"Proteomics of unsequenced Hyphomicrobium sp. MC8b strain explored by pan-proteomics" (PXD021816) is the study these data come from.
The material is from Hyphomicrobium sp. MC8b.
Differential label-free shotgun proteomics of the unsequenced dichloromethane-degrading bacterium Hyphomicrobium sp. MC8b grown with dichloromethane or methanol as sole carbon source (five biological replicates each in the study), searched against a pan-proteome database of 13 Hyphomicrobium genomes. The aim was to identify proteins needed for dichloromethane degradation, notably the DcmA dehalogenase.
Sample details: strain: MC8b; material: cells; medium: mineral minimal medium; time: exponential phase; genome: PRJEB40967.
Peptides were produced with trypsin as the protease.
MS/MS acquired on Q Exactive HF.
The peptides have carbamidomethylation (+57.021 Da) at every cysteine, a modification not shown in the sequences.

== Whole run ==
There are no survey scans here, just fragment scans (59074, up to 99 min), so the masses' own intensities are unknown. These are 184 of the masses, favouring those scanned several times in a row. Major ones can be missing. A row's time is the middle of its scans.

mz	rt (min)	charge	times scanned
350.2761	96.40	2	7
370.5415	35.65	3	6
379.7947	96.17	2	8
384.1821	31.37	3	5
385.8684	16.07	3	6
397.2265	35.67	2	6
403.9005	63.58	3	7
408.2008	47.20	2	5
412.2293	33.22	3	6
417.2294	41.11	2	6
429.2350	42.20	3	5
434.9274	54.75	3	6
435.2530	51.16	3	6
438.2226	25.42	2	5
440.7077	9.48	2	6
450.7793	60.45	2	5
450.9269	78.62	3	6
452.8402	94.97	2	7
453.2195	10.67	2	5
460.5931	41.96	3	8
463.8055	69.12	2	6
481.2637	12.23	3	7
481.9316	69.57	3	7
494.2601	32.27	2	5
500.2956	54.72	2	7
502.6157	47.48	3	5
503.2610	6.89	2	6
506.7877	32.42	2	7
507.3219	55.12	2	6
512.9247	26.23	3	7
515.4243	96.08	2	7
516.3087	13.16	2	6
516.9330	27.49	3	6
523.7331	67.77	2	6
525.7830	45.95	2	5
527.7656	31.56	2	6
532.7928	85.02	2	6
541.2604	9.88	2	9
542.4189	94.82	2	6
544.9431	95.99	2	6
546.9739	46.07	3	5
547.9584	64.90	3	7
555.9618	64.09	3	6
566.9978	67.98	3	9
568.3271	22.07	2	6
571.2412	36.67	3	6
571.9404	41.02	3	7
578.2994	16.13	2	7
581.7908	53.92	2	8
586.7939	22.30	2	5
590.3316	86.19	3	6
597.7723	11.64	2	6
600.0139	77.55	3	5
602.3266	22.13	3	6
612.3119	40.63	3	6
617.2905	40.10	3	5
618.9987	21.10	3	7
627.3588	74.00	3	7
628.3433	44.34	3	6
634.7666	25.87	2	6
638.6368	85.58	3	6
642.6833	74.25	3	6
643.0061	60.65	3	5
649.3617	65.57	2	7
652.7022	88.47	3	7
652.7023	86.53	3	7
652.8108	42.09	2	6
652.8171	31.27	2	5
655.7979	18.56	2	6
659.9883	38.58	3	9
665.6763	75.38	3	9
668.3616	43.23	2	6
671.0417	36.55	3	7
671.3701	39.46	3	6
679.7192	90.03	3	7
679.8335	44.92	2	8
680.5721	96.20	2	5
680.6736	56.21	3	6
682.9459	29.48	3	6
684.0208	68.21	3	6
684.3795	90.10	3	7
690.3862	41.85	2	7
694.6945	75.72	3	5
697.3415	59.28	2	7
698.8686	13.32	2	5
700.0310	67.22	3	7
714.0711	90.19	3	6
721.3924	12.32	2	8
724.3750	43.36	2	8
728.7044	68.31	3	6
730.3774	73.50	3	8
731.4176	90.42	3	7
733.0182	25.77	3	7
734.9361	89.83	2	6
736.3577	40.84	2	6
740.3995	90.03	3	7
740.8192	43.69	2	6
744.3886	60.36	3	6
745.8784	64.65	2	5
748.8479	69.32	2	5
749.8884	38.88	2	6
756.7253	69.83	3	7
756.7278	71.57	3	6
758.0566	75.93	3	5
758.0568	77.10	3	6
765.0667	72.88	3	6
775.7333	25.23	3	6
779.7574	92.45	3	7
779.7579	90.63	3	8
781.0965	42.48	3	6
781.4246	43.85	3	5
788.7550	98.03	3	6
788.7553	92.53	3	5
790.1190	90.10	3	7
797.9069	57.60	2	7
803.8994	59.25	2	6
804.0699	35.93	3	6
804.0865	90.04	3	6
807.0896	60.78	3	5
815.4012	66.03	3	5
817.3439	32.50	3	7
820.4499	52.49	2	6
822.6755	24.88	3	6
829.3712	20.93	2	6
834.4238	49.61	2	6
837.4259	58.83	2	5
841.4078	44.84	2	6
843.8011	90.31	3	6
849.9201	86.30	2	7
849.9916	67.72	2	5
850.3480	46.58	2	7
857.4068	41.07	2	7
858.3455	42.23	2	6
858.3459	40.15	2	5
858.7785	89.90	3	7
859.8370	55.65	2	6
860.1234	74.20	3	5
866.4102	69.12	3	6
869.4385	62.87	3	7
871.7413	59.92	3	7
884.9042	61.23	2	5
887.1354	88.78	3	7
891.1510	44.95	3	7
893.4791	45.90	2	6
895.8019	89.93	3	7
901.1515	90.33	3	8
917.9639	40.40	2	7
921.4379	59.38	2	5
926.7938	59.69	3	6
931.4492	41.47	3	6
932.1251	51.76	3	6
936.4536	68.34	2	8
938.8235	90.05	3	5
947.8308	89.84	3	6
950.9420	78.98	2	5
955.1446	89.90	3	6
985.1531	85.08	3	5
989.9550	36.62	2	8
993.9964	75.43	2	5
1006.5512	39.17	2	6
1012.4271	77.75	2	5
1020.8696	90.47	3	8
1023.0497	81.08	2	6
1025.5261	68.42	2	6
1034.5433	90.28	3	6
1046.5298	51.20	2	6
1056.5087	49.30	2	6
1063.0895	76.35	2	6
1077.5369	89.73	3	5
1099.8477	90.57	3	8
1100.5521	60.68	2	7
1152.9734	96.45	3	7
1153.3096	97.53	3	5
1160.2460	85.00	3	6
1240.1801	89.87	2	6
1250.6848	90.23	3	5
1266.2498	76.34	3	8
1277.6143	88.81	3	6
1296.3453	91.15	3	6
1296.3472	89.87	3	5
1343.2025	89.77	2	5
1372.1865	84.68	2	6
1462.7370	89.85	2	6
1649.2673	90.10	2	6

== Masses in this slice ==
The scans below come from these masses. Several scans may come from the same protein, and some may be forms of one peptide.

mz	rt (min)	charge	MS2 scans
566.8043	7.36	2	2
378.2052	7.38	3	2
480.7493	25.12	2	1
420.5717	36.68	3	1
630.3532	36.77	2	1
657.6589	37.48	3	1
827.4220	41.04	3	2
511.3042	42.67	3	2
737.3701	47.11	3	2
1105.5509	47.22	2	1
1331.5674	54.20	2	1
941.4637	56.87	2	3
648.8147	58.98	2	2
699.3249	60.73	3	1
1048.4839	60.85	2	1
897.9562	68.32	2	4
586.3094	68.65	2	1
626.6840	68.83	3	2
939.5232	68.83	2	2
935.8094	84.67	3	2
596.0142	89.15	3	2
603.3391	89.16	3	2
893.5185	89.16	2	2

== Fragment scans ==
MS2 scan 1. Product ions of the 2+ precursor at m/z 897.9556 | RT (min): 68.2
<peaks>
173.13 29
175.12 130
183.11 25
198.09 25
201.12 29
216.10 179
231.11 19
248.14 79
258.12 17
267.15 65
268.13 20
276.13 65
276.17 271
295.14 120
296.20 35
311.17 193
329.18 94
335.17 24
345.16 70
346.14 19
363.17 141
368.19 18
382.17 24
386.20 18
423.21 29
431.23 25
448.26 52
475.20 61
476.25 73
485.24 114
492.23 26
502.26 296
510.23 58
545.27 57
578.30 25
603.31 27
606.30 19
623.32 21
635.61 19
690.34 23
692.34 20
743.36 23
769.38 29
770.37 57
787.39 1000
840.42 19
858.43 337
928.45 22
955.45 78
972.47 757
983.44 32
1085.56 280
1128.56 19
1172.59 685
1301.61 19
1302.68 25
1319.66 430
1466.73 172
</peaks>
Matched peaks: none
Interpretation: unknown

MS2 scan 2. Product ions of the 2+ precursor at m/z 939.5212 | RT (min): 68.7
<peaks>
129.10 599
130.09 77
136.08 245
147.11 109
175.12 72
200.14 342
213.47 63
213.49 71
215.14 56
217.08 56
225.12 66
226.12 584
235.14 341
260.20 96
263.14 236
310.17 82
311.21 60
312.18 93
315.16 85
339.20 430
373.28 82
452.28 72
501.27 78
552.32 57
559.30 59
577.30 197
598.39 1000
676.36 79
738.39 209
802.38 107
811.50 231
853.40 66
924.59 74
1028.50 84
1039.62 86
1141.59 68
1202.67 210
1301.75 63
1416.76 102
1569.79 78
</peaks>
Matched peaks:
129.10: y_1-18
130.09: y_1-17
136.08: Imm-Y
147.11: y_1
200.14: internal-AK
226.12: internal-PQ
235.14: a_2
260.20: y_2
263.14: b_2
315.16: internal-AKD
339.20: internal-PQI
373.28: y_3
452.28: internal-PQIL
559.30: b_5-18
577.30: b_5
598.39: y_5
676.36: b_6
811.50: y_8
924.59: y_9
1039.62: y_10
1202.67: y_11
1301.75: y_12
1416.76: y_13
Interpretation: YVAKDVYDIGGVPQILK
Certainty: very high, 99%
Other possibilities: none in contention
From: Dihydroxy-acid dehydratase (ilvD, N0B241, Hyphomicrobium denitrificans)

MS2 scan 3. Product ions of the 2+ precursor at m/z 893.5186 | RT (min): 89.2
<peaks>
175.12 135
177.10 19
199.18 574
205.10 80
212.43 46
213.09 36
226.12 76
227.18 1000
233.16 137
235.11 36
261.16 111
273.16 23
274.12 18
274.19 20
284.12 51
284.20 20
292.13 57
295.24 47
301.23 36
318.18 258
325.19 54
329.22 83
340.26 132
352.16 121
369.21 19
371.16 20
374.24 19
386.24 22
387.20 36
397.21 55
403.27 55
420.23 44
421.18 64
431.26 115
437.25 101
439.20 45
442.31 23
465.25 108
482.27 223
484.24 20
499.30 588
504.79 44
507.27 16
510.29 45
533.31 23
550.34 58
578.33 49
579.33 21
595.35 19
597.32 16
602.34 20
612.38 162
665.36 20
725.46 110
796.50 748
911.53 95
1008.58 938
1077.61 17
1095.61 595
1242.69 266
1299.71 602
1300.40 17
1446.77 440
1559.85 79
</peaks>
Matched peaks:
175.12: y_1
177.10: internal-FG-28
199.18: a_2
205.10: internal-FG
213.09: internal-PD
226.12: internal-PQ
227.18: b_2
233.16: internal-IF-28
235.11: internal-FS
261.16: internal-IF
274.12: internal-GFS-18
284.12: internal-PDA
284.20: internal-ALV
292.13: internal-GFS
318.18: internal-IFG
325.19: internal-VPQ
340.26: b_3
352.16: internal-FGF
371.16: internal-SPDA
374.24: internal-LIF
397.21: internal-PDAL
431.26: internal-LIFG
439.20: internal-FGFS
465.25: internal-IFGF
504.79: y_9(2+)
595.35: y_5-17
612.38: y_5
725.46: y_6
796.50: y_7
911.53: y_8
1008.58: y_9
1077.61: y_10-18
1095.61: y_10
1242.69: y_11
1299.71: y_12
1446.77: y_13
1559.85: y_14
Interpretation: ILIFGFSPDALVPQIR
Certainty: very high, 99%
Other possibilities: none in contention
From: Formylmethanofuran--tetrahydromethanopterin formyltransferase (ffsA, A0A1I7NVB8, Hyphomicrobium facile)

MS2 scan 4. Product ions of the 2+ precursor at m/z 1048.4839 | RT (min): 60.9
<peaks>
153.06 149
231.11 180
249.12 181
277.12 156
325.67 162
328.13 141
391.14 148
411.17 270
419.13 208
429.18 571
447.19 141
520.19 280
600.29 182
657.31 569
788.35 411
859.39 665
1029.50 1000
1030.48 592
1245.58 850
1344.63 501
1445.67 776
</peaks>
Matched peaks:
249.12: a_2
277.12: b_2
419.13: b_3-18
520.19: b_4-18
600.29: y_5
657.31: y_6
788.35: y_7
859.39: y_8
1029.50: y_10
1245.58: y_12
1344.63: y_13
1445.67: y_14
Interpretation: EFCTITVTDGIAMGHQGMK
Certainty: very high, 99%
Other possibilities: none in contention
From: Dihydroxy-acid dehydratase (ilvD, N0B241, Hyphomicrobium denitrificans)

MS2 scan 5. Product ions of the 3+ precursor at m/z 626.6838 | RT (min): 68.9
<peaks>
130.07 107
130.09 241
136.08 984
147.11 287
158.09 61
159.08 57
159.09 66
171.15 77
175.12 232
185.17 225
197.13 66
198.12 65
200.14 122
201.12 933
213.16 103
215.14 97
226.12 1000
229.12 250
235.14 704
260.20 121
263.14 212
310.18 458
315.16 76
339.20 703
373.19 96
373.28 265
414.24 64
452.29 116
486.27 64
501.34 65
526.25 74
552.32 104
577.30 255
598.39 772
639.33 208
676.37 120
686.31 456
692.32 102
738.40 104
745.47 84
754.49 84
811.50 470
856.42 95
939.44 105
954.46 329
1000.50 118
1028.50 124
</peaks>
The same neutral mass as scan 2, at another charge and at about the same time. Shared peaks include scan 2's b_2, b_5, b_6, y_1, y_2, y_3, y_5 and y_8.
Matched peaks:
130.09: y_1-17
136.08: Imm-Y
147.11: y_1
197.13: internal-VP
198.12: internal-PQ-28
200.14: internal-AK
201.12: internal-DI-28
226.12: internal-PQ
229.12: internal-DI
235.14: a_2
260.20: y_2
263.14: b_2
315.16: internal-AKD
339.20: internal-PQI
373.28: y_3
414.24: internal-VAKD
452.29: internal-PQIL
501.34: y_4
577.30: b_5
598.39: y_5
676.37: b_6
754.49: y_7
811.50: y_8
954.46: b_8
Interpretation: YVAKDVYDIGGVPQILK
Certainty: very high, 99%
Other possibilities: none in contention
From: Dihydroxy-acid dehydratase (ilvD, N0B241, Hyphomicrobium denitrificans)

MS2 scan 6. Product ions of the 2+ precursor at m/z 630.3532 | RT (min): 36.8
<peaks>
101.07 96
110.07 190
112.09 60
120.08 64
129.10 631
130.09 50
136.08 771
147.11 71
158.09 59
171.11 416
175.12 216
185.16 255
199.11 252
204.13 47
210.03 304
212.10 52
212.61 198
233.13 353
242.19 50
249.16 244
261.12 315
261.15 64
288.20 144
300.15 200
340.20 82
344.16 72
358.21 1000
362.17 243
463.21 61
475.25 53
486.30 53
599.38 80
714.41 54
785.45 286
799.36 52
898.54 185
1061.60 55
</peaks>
Matched peaks:
129.10: y_1-18
130.09: y_1-17
136.08: Imm-Y
147.11: y_1
171.11: a_2
199.11: b_2
204.13: y_2
212.10: internal-PGG
233.13: internal-PY-28
242.19: internal-LK
261.12: internal-PY
300.15: internal-IAD
340.20: y_4-18
344.16: b_3-18
358.21: y_4
362.17: b_3
475.25: b_4
486.30: y_5
599.38: y_6
714.41: y_7
785.45: y_8
898.54: y_9
1061.60: y_10
Interpretation: TPYIADLKPGGK
Certainty: very high, 99%
Other possibilities: none in contention
From: a variant or close relative of Dihydroxy-acid dehydratase (ilvD, N0B241, Hyphomicrobium denitrificans)

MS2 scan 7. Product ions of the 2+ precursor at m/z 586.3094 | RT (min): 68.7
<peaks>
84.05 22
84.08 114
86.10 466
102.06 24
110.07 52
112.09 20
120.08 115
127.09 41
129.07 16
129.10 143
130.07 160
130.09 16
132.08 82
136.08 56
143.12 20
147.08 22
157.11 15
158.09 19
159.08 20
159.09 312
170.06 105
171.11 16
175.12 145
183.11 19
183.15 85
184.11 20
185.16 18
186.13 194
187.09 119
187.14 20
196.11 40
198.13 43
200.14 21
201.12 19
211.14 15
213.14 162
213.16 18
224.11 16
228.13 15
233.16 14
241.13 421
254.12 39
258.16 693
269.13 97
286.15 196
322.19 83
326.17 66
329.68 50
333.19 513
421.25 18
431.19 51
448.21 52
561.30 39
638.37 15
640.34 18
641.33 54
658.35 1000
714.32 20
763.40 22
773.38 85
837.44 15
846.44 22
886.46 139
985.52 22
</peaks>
Matched peaks:
86.10: Imm-L/I
112.09: Imm-R-17
157.11: y_1-18
158.09: y_1-17
159.08: internal-GT
159.09: Imm-W
175.12: y_1
183.15: internal-PI-28
185.16: internal-VI-28
211.14: internal-PI
213.16: internal-VI
258.16: a_2
286.15: b_2
326.17: internal-IDP
329.68: y_6(2+)
333.19: y_3
431.19: y_4-17
448.21: y_4
561.30: y_5
640.34: y_6-18
641.33: y_6-17
658.35: y_6
773.38: y_7
886.46: y_8
Interpretation: WVIDPIDGTR
Certainty: very high, 99%
Other possibilities: none in contention
From: Histidinol-phosphatase (HYPDE_36853, N0B9Y9, Hyphomicrobium denitrificans)

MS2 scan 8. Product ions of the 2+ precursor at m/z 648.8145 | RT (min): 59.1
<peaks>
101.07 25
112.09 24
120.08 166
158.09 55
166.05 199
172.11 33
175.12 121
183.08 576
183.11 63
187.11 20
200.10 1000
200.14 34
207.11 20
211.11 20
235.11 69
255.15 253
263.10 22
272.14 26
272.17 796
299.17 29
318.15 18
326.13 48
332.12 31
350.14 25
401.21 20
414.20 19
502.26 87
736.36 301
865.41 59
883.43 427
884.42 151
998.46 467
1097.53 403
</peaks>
Matched peaks: none
Interpretation: no confident match

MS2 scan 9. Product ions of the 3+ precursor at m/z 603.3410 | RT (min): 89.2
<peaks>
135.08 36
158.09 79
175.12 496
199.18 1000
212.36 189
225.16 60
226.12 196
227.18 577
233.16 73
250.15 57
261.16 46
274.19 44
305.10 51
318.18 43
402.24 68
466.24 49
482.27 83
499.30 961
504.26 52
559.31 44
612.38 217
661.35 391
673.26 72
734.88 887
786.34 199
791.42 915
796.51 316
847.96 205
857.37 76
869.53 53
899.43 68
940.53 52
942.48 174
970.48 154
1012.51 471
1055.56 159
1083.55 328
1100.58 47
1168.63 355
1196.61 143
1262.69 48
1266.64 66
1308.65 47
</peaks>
Relative to scan 3, the neutral mass is about 21.98 Da heavier. Shared peaks include scan 3's b_2, y_1, y_5 and y_7.
Matched peaks:
158.09: y_1-17
175.12: y_1
199.18: a_2
226.12: internal-PQ
227.18: b_2
233.16: internal-IF-28
261.16: internal-IF
318.18: internal-IFG
559.31: y_10(2+)
612.38: y_5
661.35: y_12(2+)
734.88: y_13(2+)
791.42: y_14(2+)
796.51: y_7
847.96: y_15(2+)
1012.51: b_9
1055.56: a_10
1083.55: b_10
Interpretation: ILIFGFSPDALVPQIR with a sodium ion in place of a proton (+21.982 Da) (unlocalised)
Certainty: high, 90%
Other possibilities: none in contention
From: Formylmethanofuran--tetrahydromethanopterin formyltransferase (ffsA, A0A1I7NVB8, Hyphomicrobium facile)

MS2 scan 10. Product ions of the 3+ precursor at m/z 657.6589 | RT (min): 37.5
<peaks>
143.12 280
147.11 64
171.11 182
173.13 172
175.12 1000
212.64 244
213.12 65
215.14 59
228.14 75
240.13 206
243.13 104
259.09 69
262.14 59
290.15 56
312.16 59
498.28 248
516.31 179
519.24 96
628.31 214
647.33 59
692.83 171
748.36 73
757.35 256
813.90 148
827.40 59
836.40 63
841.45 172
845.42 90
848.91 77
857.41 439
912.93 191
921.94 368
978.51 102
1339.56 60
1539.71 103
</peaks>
Matched peaks:
175.12: y_1
215.14: internal-IE-28
240.13: b_2-18
243.13: internal-IE
259.09: internal-EE
290.15: y_2
498.28: y_8(2+)
516.31: y_4
628.31: y_10(2+)
692.83: y_11(2+)
748.36: y_12-18(2+)
757.35: y_12(2+)
813.90: y_13(2+)
841.45: y_7-17
848.91: y_14-17(2+)
857.41: y_14(2+)
912.93: y_15-18(2+)
921.94: y_15(2+)
978.51: y_8-17
Interpretation: KESIEEMEHADRLIDR
Certainty: very high, 99%
Other possibilities: none in contention

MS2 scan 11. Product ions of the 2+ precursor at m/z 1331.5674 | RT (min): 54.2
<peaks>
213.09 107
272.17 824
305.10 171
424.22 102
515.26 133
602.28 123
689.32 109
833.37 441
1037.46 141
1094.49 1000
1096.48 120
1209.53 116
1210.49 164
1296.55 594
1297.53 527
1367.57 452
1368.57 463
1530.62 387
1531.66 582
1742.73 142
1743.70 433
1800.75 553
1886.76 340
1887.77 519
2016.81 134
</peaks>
Matched peaks: none
Interpretation: no confident match

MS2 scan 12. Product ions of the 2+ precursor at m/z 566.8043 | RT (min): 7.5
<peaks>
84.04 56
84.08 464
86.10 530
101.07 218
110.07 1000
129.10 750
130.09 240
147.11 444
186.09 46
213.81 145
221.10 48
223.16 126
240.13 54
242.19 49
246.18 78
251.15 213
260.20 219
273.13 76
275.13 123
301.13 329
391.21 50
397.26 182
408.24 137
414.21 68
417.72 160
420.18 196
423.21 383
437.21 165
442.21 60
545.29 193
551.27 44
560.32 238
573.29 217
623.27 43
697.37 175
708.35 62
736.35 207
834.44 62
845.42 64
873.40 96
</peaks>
Matched peaks:
84.04: Imm-Q-17
84.08: Imm-K-17
86.10: Imm-L/I
101.07: Imm-Q
110.07: Imm-H
129.10: y_1-18
130.09: y_1-17
147.11: y_1
186.09: internal-GQ
223.16: internal-HL-28
242.19: y_2-18
251.15: internal-HL
260.20: y_2
273.13: internal-HY-28
275.13: internal-HH
301.13: internal-HY
397.26: y_3
414.21: internal-YHL
417.72: y_6(2+)
437.21: b_7(2+)
545.29: a_5
551.27: internal-HYHL
560.32: y_4
573.29: b_5
697.37: y_5
708.35: a_6
736.35: b_6
834.44: y_6
845.42: a_7
873.40: b_7
Interpretation: LGQHHYHLK
Certainty: very high, 99%
Other possibilities: none in contention
From: Formylmethanofuran--tetrahydromethanopterin formyltransferase (ffsA, A0A1I7NVB8, Hyphomicrobium facile)

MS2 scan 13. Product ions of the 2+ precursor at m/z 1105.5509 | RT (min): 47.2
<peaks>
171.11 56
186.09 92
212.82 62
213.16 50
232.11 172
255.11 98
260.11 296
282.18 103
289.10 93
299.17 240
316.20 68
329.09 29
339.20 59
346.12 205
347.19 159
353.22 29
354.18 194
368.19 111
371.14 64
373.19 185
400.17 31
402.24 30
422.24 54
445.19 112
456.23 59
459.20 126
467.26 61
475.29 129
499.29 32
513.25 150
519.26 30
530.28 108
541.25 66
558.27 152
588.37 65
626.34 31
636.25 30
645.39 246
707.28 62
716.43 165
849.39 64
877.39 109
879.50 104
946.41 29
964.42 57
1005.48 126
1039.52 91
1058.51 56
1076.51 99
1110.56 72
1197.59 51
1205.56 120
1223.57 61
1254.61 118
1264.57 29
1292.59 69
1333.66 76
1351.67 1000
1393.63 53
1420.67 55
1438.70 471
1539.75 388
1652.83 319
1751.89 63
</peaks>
Matched peaks: none
Interpretation: no confident match

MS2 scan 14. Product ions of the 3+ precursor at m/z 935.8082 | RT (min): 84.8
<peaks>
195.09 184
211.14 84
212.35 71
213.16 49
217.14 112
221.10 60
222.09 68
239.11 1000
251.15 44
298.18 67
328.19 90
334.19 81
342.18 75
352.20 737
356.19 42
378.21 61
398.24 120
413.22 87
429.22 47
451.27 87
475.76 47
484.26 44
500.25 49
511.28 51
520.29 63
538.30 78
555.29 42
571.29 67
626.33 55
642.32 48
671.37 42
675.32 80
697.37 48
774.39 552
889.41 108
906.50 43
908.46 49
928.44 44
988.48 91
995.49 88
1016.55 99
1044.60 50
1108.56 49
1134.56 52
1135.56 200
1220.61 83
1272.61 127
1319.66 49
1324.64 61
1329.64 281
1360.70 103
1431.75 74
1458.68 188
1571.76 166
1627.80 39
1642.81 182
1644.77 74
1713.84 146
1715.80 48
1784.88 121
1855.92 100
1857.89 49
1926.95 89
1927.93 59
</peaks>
Matched peaks:
195.09: internal-GH
211.14: internal-PI
213.16: internal-LV
221.10: b_2-18
239.11: b_2
251.15: internal-HL
298.18: internal-SPI
334.19: b_3-18
342.18: internal-PIM
352.20: b_3
413.22: internal-PIMA
429.22: internal-SPIM
451.27: b_4
475.76: b_9(2+)
484.26: internal-PIMAA
511.28: b_10(2+)
520.29: b_5-18
538.30: b_5
555.29: internal-PIMAAA
675.32: y_5
774.39: y_6
889.41: y_7
988.48: y_8
1134.56: y_21(2+)
1135.56: y_9
1272.61: y_10
1329.64: y_11
1458.68: y_12
1571.76: y_13
1642.81: y_14
1713.84: y_15
1784.88: y_16
1855.92: y_17
1926.95: y_18
Interpretation: THLVSPIMAAAAALEGHFVDVRS[Formyl]WQA
Certainty: high, 85%
Other possibilities: none in contention

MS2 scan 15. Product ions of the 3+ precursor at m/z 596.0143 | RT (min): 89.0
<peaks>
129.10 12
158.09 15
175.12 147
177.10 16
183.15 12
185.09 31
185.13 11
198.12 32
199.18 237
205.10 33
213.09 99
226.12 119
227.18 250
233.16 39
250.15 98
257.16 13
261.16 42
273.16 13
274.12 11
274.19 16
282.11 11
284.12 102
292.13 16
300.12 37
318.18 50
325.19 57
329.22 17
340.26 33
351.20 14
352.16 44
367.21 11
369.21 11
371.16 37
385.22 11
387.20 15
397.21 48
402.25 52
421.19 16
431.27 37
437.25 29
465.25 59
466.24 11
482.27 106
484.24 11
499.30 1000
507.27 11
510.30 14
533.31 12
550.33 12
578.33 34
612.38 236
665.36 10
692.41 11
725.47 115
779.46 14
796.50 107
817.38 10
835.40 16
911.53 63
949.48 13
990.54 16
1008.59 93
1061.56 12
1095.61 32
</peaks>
Same neutral mass as scan 3, at another charge and at about the same time. Recurring here: scan 3's b_3, y_1, y_5, y_6, y_7, y_8, y_9 and y_10.
Matched peaks:
158.09: y_1-17
175.12: y_1
199.18: a_2
227.18: b_2
257.16: y_4(2+)
274.12: internal-GFS-18
282.11: internal-SPD-18
284.12: internal-PDA
292.13: internal-GFS
300.12: internal-SPD
318.18: internal-IFG
325.19: internal-VPQ
340.26: b_3
352.16: internal-FGF
371.16: internal-SPDA
397.21: internal-PDAL
431.27: internal-LIFG
465.25: internal-IFGF
612.38: y_5
725.47: y_6
796.50: y_7
911.53: y_8
990.54: b_9
1008.59: y_9
1061.56: b_10
1095.61: y_10
Interpretation: ILIFGFSPDALVPQIR
Certainty: very high, 99%
Other possibilities: none in contention
From: Formylmethanofuran--tetrahydromethanopterin formyltransferase (ffsA, A0A1I7NVB8, Hyphomicrobium facile)

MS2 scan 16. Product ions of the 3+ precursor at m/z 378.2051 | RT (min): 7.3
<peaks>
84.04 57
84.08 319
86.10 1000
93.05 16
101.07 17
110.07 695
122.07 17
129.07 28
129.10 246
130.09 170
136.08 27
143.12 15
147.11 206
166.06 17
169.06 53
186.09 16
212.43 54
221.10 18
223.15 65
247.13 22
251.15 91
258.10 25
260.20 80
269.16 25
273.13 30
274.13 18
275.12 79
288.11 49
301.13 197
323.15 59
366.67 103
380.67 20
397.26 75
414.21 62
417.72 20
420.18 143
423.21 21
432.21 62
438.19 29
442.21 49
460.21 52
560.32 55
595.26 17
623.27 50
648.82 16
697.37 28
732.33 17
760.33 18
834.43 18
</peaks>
The same neutral mass as scan 12, at another charge and at about the same time. Recurring here: scan 12's y_1, y_2, y_3, y_4, y_5, y_6 and y_6(2+).
Matched peaks:
84.04: Imm-Q-17
84.08: Imm-K-17
86.10: Imm-L/I
101.07: Imm-Q
110.07: Imm-H
129.10: y_1-18
130.09: y_1-17
136.08: Imm-Y
143.12: a_2
147.11: y_1
186.09: internal-GQ
223.15: internal-HL-28
247.13: internal-HH-28
251.15: internal-HL
260.20: y_2
273.13: internal-HY-28
275.12: internal-HH
301.13: internal-HY
323.15: internal-GQH
397.26: y_3
414.21: internal-YHL
417.72: y_6(2+)
438.19: internal-HHY
460.21: internal-GQHH
560.32: y_4
697.37: y_5
834.43: y_6
Interpretation: LGQHHYHLK
Certainty: very high, 99%
Other possibilities: none in contention
From: Formylmethanofuran--tetrahydromethanopterin formyltransferase (ffsA, A0A1I7NVB8, Hyphomicrobium facile)

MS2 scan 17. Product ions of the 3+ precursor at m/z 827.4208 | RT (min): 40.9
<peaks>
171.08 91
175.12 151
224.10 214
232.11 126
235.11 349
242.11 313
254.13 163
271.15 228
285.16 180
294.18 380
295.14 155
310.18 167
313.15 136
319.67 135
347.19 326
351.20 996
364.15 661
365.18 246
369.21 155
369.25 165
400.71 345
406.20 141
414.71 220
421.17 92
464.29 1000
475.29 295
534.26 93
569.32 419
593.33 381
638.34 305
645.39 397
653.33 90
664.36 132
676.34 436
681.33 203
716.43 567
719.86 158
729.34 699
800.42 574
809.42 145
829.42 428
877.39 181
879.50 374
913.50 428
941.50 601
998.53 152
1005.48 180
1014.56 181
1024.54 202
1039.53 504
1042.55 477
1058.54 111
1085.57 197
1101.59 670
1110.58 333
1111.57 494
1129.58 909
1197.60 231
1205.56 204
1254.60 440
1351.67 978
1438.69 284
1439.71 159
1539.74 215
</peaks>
Matched peaks: none
Interpretation: no peptide assigned

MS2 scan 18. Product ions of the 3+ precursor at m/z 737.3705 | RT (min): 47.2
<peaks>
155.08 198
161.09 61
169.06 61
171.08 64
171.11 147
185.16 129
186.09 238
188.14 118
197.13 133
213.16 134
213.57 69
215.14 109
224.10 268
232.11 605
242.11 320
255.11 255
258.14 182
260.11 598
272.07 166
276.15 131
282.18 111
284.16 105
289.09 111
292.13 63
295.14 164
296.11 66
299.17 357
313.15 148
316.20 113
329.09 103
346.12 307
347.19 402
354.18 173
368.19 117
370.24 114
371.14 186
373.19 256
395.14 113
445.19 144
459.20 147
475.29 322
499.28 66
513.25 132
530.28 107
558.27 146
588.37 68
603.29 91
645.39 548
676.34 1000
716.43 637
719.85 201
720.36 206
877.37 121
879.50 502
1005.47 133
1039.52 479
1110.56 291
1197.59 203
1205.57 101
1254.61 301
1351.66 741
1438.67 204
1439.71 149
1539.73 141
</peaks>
Matched peaks: none
Interpretation: no reliable match

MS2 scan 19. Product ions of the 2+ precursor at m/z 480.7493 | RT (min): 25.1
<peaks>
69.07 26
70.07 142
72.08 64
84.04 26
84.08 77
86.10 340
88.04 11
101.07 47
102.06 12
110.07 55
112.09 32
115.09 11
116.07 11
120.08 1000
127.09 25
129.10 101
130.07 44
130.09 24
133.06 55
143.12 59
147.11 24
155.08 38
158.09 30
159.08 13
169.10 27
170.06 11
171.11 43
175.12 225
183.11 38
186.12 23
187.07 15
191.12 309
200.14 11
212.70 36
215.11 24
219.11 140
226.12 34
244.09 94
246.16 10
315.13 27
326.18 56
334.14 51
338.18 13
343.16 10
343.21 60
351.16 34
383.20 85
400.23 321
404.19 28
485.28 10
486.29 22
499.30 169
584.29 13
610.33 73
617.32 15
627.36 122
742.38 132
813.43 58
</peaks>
Matched peaks:
70.07: Imm-P
72.08: Imm-V
84.04: Imm-Q-17
88.04: Imm-D
101.07: Imm-Q
112.09: Imm-R-17
120.08: Imm-F
127.09: internal-GP-28
155.08: internal-GP
158.09: y_1-17
159.08: internal-AD-28
169.10: internal-PA
175.12: y_1
187.07: internal-AD
191.12: a_2
219.11: b_2
226.12: internal-GPA
244.09: internal-DQ
246.16: y_2
315.13: internal-ADQ
326.18: y_3-17
334.14: b_3
343.21: y_3
383.20: y_4-17
400.23: y_4
499.30: y_5
610.33: y_6-17
627.36: y_6
742.38: y_7
813.43: y_8
Interpretation: FADQVGPAR
Certainty: very high, 99%
Other possibilities: none in contention
From: Dihydroxy-acid dehydratase (ilvD, N0B241, Hyphomicrobium denitrificans)

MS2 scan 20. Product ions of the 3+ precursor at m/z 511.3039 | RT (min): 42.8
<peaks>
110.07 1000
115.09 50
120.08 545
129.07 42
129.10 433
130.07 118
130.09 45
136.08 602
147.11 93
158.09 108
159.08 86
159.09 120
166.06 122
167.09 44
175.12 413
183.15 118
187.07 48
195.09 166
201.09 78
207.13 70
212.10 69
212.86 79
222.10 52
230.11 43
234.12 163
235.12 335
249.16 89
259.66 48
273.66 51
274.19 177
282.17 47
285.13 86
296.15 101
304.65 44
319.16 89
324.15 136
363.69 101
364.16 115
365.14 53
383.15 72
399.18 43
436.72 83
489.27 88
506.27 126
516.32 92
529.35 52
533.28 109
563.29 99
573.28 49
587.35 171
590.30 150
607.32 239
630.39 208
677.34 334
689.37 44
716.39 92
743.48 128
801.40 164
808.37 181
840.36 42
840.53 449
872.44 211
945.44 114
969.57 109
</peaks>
Matched peaks: none
Interpretation: unassigned

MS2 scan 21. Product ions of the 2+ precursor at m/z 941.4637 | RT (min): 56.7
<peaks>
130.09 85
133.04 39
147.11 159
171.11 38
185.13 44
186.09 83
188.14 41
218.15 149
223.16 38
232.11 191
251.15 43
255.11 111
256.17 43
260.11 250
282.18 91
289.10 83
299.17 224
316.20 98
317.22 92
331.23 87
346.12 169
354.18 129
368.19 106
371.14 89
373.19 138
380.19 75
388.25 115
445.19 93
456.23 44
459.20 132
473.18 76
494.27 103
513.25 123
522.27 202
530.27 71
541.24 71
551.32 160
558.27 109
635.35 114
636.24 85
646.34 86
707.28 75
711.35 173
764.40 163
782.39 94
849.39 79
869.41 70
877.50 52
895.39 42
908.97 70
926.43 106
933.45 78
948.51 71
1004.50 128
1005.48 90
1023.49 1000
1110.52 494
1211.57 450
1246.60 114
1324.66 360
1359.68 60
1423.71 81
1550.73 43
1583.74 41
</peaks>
Matched peaks:
130.09: y_1-17
133.04: Imm-C(cam)
147.11: y_1
171.11: b_2
186.09: internal-GQ
232.11: internal-CV-28
260.11: internal-CV
289.10: internal-QC
299.17: b_3
317.22: y_3
346.12: internal-GQC
373.19: internal-CVL
388.25: y_4
445.19: internal-GQCV
459.20: b_4
473.18: internal-PGSAC
530.27: a_5
541.24: b_5-17
551.32: y_5
558.27: b_5
636.24: internal-PGSACY
711.35: y_6
782.39: y_7
869.41: y_8
926.43: y_9
1005.48: y_10-18
1023.49: y_10
1110.52: y_11
1211.57: y_12
1324.66: y_13
1423.71: y_14
1583.74: y_15
Interpretation: IGQCVLTSPGSACYAGLK
Certainty: high, 95%
Other possibilities: none in contention
From: Formylmethanofuran--tetrahydromethanopterin formyltransferase (ffsA, A0A1I7NVB8, Hyphomicrobium facile)

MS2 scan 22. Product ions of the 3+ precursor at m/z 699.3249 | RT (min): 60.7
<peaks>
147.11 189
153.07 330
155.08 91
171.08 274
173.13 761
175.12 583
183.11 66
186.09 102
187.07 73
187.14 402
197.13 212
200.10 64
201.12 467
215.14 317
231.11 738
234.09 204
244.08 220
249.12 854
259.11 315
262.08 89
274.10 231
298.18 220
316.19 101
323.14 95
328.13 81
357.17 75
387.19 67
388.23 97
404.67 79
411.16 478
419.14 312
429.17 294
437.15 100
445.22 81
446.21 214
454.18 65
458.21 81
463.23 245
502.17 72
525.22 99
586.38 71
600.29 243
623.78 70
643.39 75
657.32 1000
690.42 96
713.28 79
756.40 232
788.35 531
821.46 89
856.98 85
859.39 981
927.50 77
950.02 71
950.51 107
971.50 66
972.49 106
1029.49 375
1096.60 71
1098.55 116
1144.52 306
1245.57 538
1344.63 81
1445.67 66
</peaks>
Same neutral mass as scan 4, at another charge and at about the same time. Recurring here: that scan's y_5, y_6, y_7, y_8, y_10, y_12, y_13 and y_14.
Matched peaks:
147.11: y_1
173.13: internal-TV-28
183.11: internal-TV-18
187.14: internal-TI-28
197.13: internal-TI-18
201.12: internal-TV
215.14: internal-TI
234.09: internal-CT-28
244.08: internal-CT-18
249.12: a_2
259.11: b_2-18
262.08: internal-CT
274.10: internal-TDG
298.18: internal-TIT-18
316.19: internal-TIT
323.14: internal-GHQ
387.19: internal-TDGI
419.14: b_3-18
437.15: b_3
445.22: y_4-18
446.21: y_4-17
454.18: internal-MGHQ
463.23: y_4
600.29: y_5
657.32: y_6
788.35: y_7
859.39: y_8
972.49: y_9
1029.49: y_10
1144.52: y_11
1245.57: y_12
1344.63: y_13
1445.67: y_14
Interpretation: EFCTITVTDGIAMGHQGMK
Certainty: very high, 99%
Other possibilities: none in contention
From: Dihydroxy-acid dehydratase (ilvD, N0B241, Hyphomicrobium denitrificans)

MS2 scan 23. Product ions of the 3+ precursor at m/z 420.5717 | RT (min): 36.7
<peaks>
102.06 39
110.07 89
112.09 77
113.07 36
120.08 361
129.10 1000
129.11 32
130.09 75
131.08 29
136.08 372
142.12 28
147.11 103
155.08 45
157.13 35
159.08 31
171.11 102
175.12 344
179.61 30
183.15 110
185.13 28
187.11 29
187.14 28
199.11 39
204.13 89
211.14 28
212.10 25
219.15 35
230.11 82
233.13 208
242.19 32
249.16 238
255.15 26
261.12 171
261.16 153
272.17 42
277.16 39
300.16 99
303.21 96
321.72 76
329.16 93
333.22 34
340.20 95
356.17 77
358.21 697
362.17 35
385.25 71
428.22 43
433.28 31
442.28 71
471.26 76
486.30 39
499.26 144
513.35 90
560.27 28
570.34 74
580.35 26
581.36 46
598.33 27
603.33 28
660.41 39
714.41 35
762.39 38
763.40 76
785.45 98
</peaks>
Same neutral mass as scan 6, at another charge and at about the same time. Shared peaks include that scan's b_2, b_3, y_1, y_2, y_4, y_5, y_7 and y_8.
Matched peaks:
129.10: y_1-18
130.09: y_1-17
131.08: y_3(2+)
136.08: Imm-Y
147.11: y_1
171.11: a_2
179.61: y_4(2+)
187.11: y_2-17
199.11: b_2
204.13: y_2
212.10: internal-PGG
261.16: y_3
300.16: internal-IAD
340.20: y_4-18
358.21: y_4
362.17: b_3
486.30: y_5
560.27: internal-PYIAD
714.41: y_7
785.45: y_8
Interpretation: TPYIADLKPGGK
Certainty: very high, 99%
Other possibilities: none in contention
From: a variant or close relative of Dihydroxy-acid dehydratase (ilvD, N0B241, Hyphomicrobium denitrificans)
Probable co-eluting peptide: RGDVAVFKLPR/3 at m/z 419.92, with y_1 175.12, y_2 272.17, b_3 329.16, b_4 428.22, b_5 499.26, y_4 513.35, b_6 598.33, y_5 660.41

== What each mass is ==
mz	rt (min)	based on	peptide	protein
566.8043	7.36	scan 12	LGQHHYHLK	ffsA
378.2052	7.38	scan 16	LGQHHYHLK	ffsA
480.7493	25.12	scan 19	FADQVGPAR	ilvD
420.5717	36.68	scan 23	TPYIADLKPGGK	a variant or close relative of ilvD
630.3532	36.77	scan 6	TPYIADLKPGGK	a variant or close relative of ilvD
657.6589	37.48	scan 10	KESIEEMEHADRLIDR	-
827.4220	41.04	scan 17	unknown	-
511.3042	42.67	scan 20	unknown	-
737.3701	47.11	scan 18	unknown	-
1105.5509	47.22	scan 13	unknown	-
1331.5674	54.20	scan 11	unknown	-
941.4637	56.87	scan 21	IGQCVLTSPGSACYAGLK	ffsA
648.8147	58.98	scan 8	unknown	-
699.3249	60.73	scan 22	EFCTITVTDGIAMGHQGMK	ilvD
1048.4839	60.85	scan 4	EFCTITVTDGIAMGHQGMK	ilvD
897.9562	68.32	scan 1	unknown	-
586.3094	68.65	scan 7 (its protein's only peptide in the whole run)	WVIDPIDGTR	Histidinol-phosphatase (N0B9Y9) (rests on one peptide)
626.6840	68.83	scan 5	YVAKDVYDIGGVPQILK	ilvD
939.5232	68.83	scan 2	YVAKDVYDIGGVPQILK	ilvD
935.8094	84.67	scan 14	THLVSPIMAAAAALEGHFVDVRS[Formyl]WQA	-
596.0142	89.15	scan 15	ILIFGFSPDALVPQIR	ffsA
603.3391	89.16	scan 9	ILIFGFSPDALVPQIR with a sodium ion in place of a proton (+21.982 Da) (unlocalised)	ffsA
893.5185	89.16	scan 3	ILIFGFSPDALVPQIR	ffsA

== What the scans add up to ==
- Scans 2, 4, 5, 6, 19, 22 and 23: 4 peptides of Dihydroxy-acid dehydratase (ilvD, N0B241, Hyphomicrobium denitrificans) or of its close relatives.
- Scans 3, 9, 12, 15, 16 and 21: 3 peptides of Formylmethanofuran--tetrahydromethanopterin formyltransferase (ffsA, A0A1I7NVB8, Hyphomicrobium facile). These scans cover residues 76-91, 94-111 and 290-298 of its 301 residues.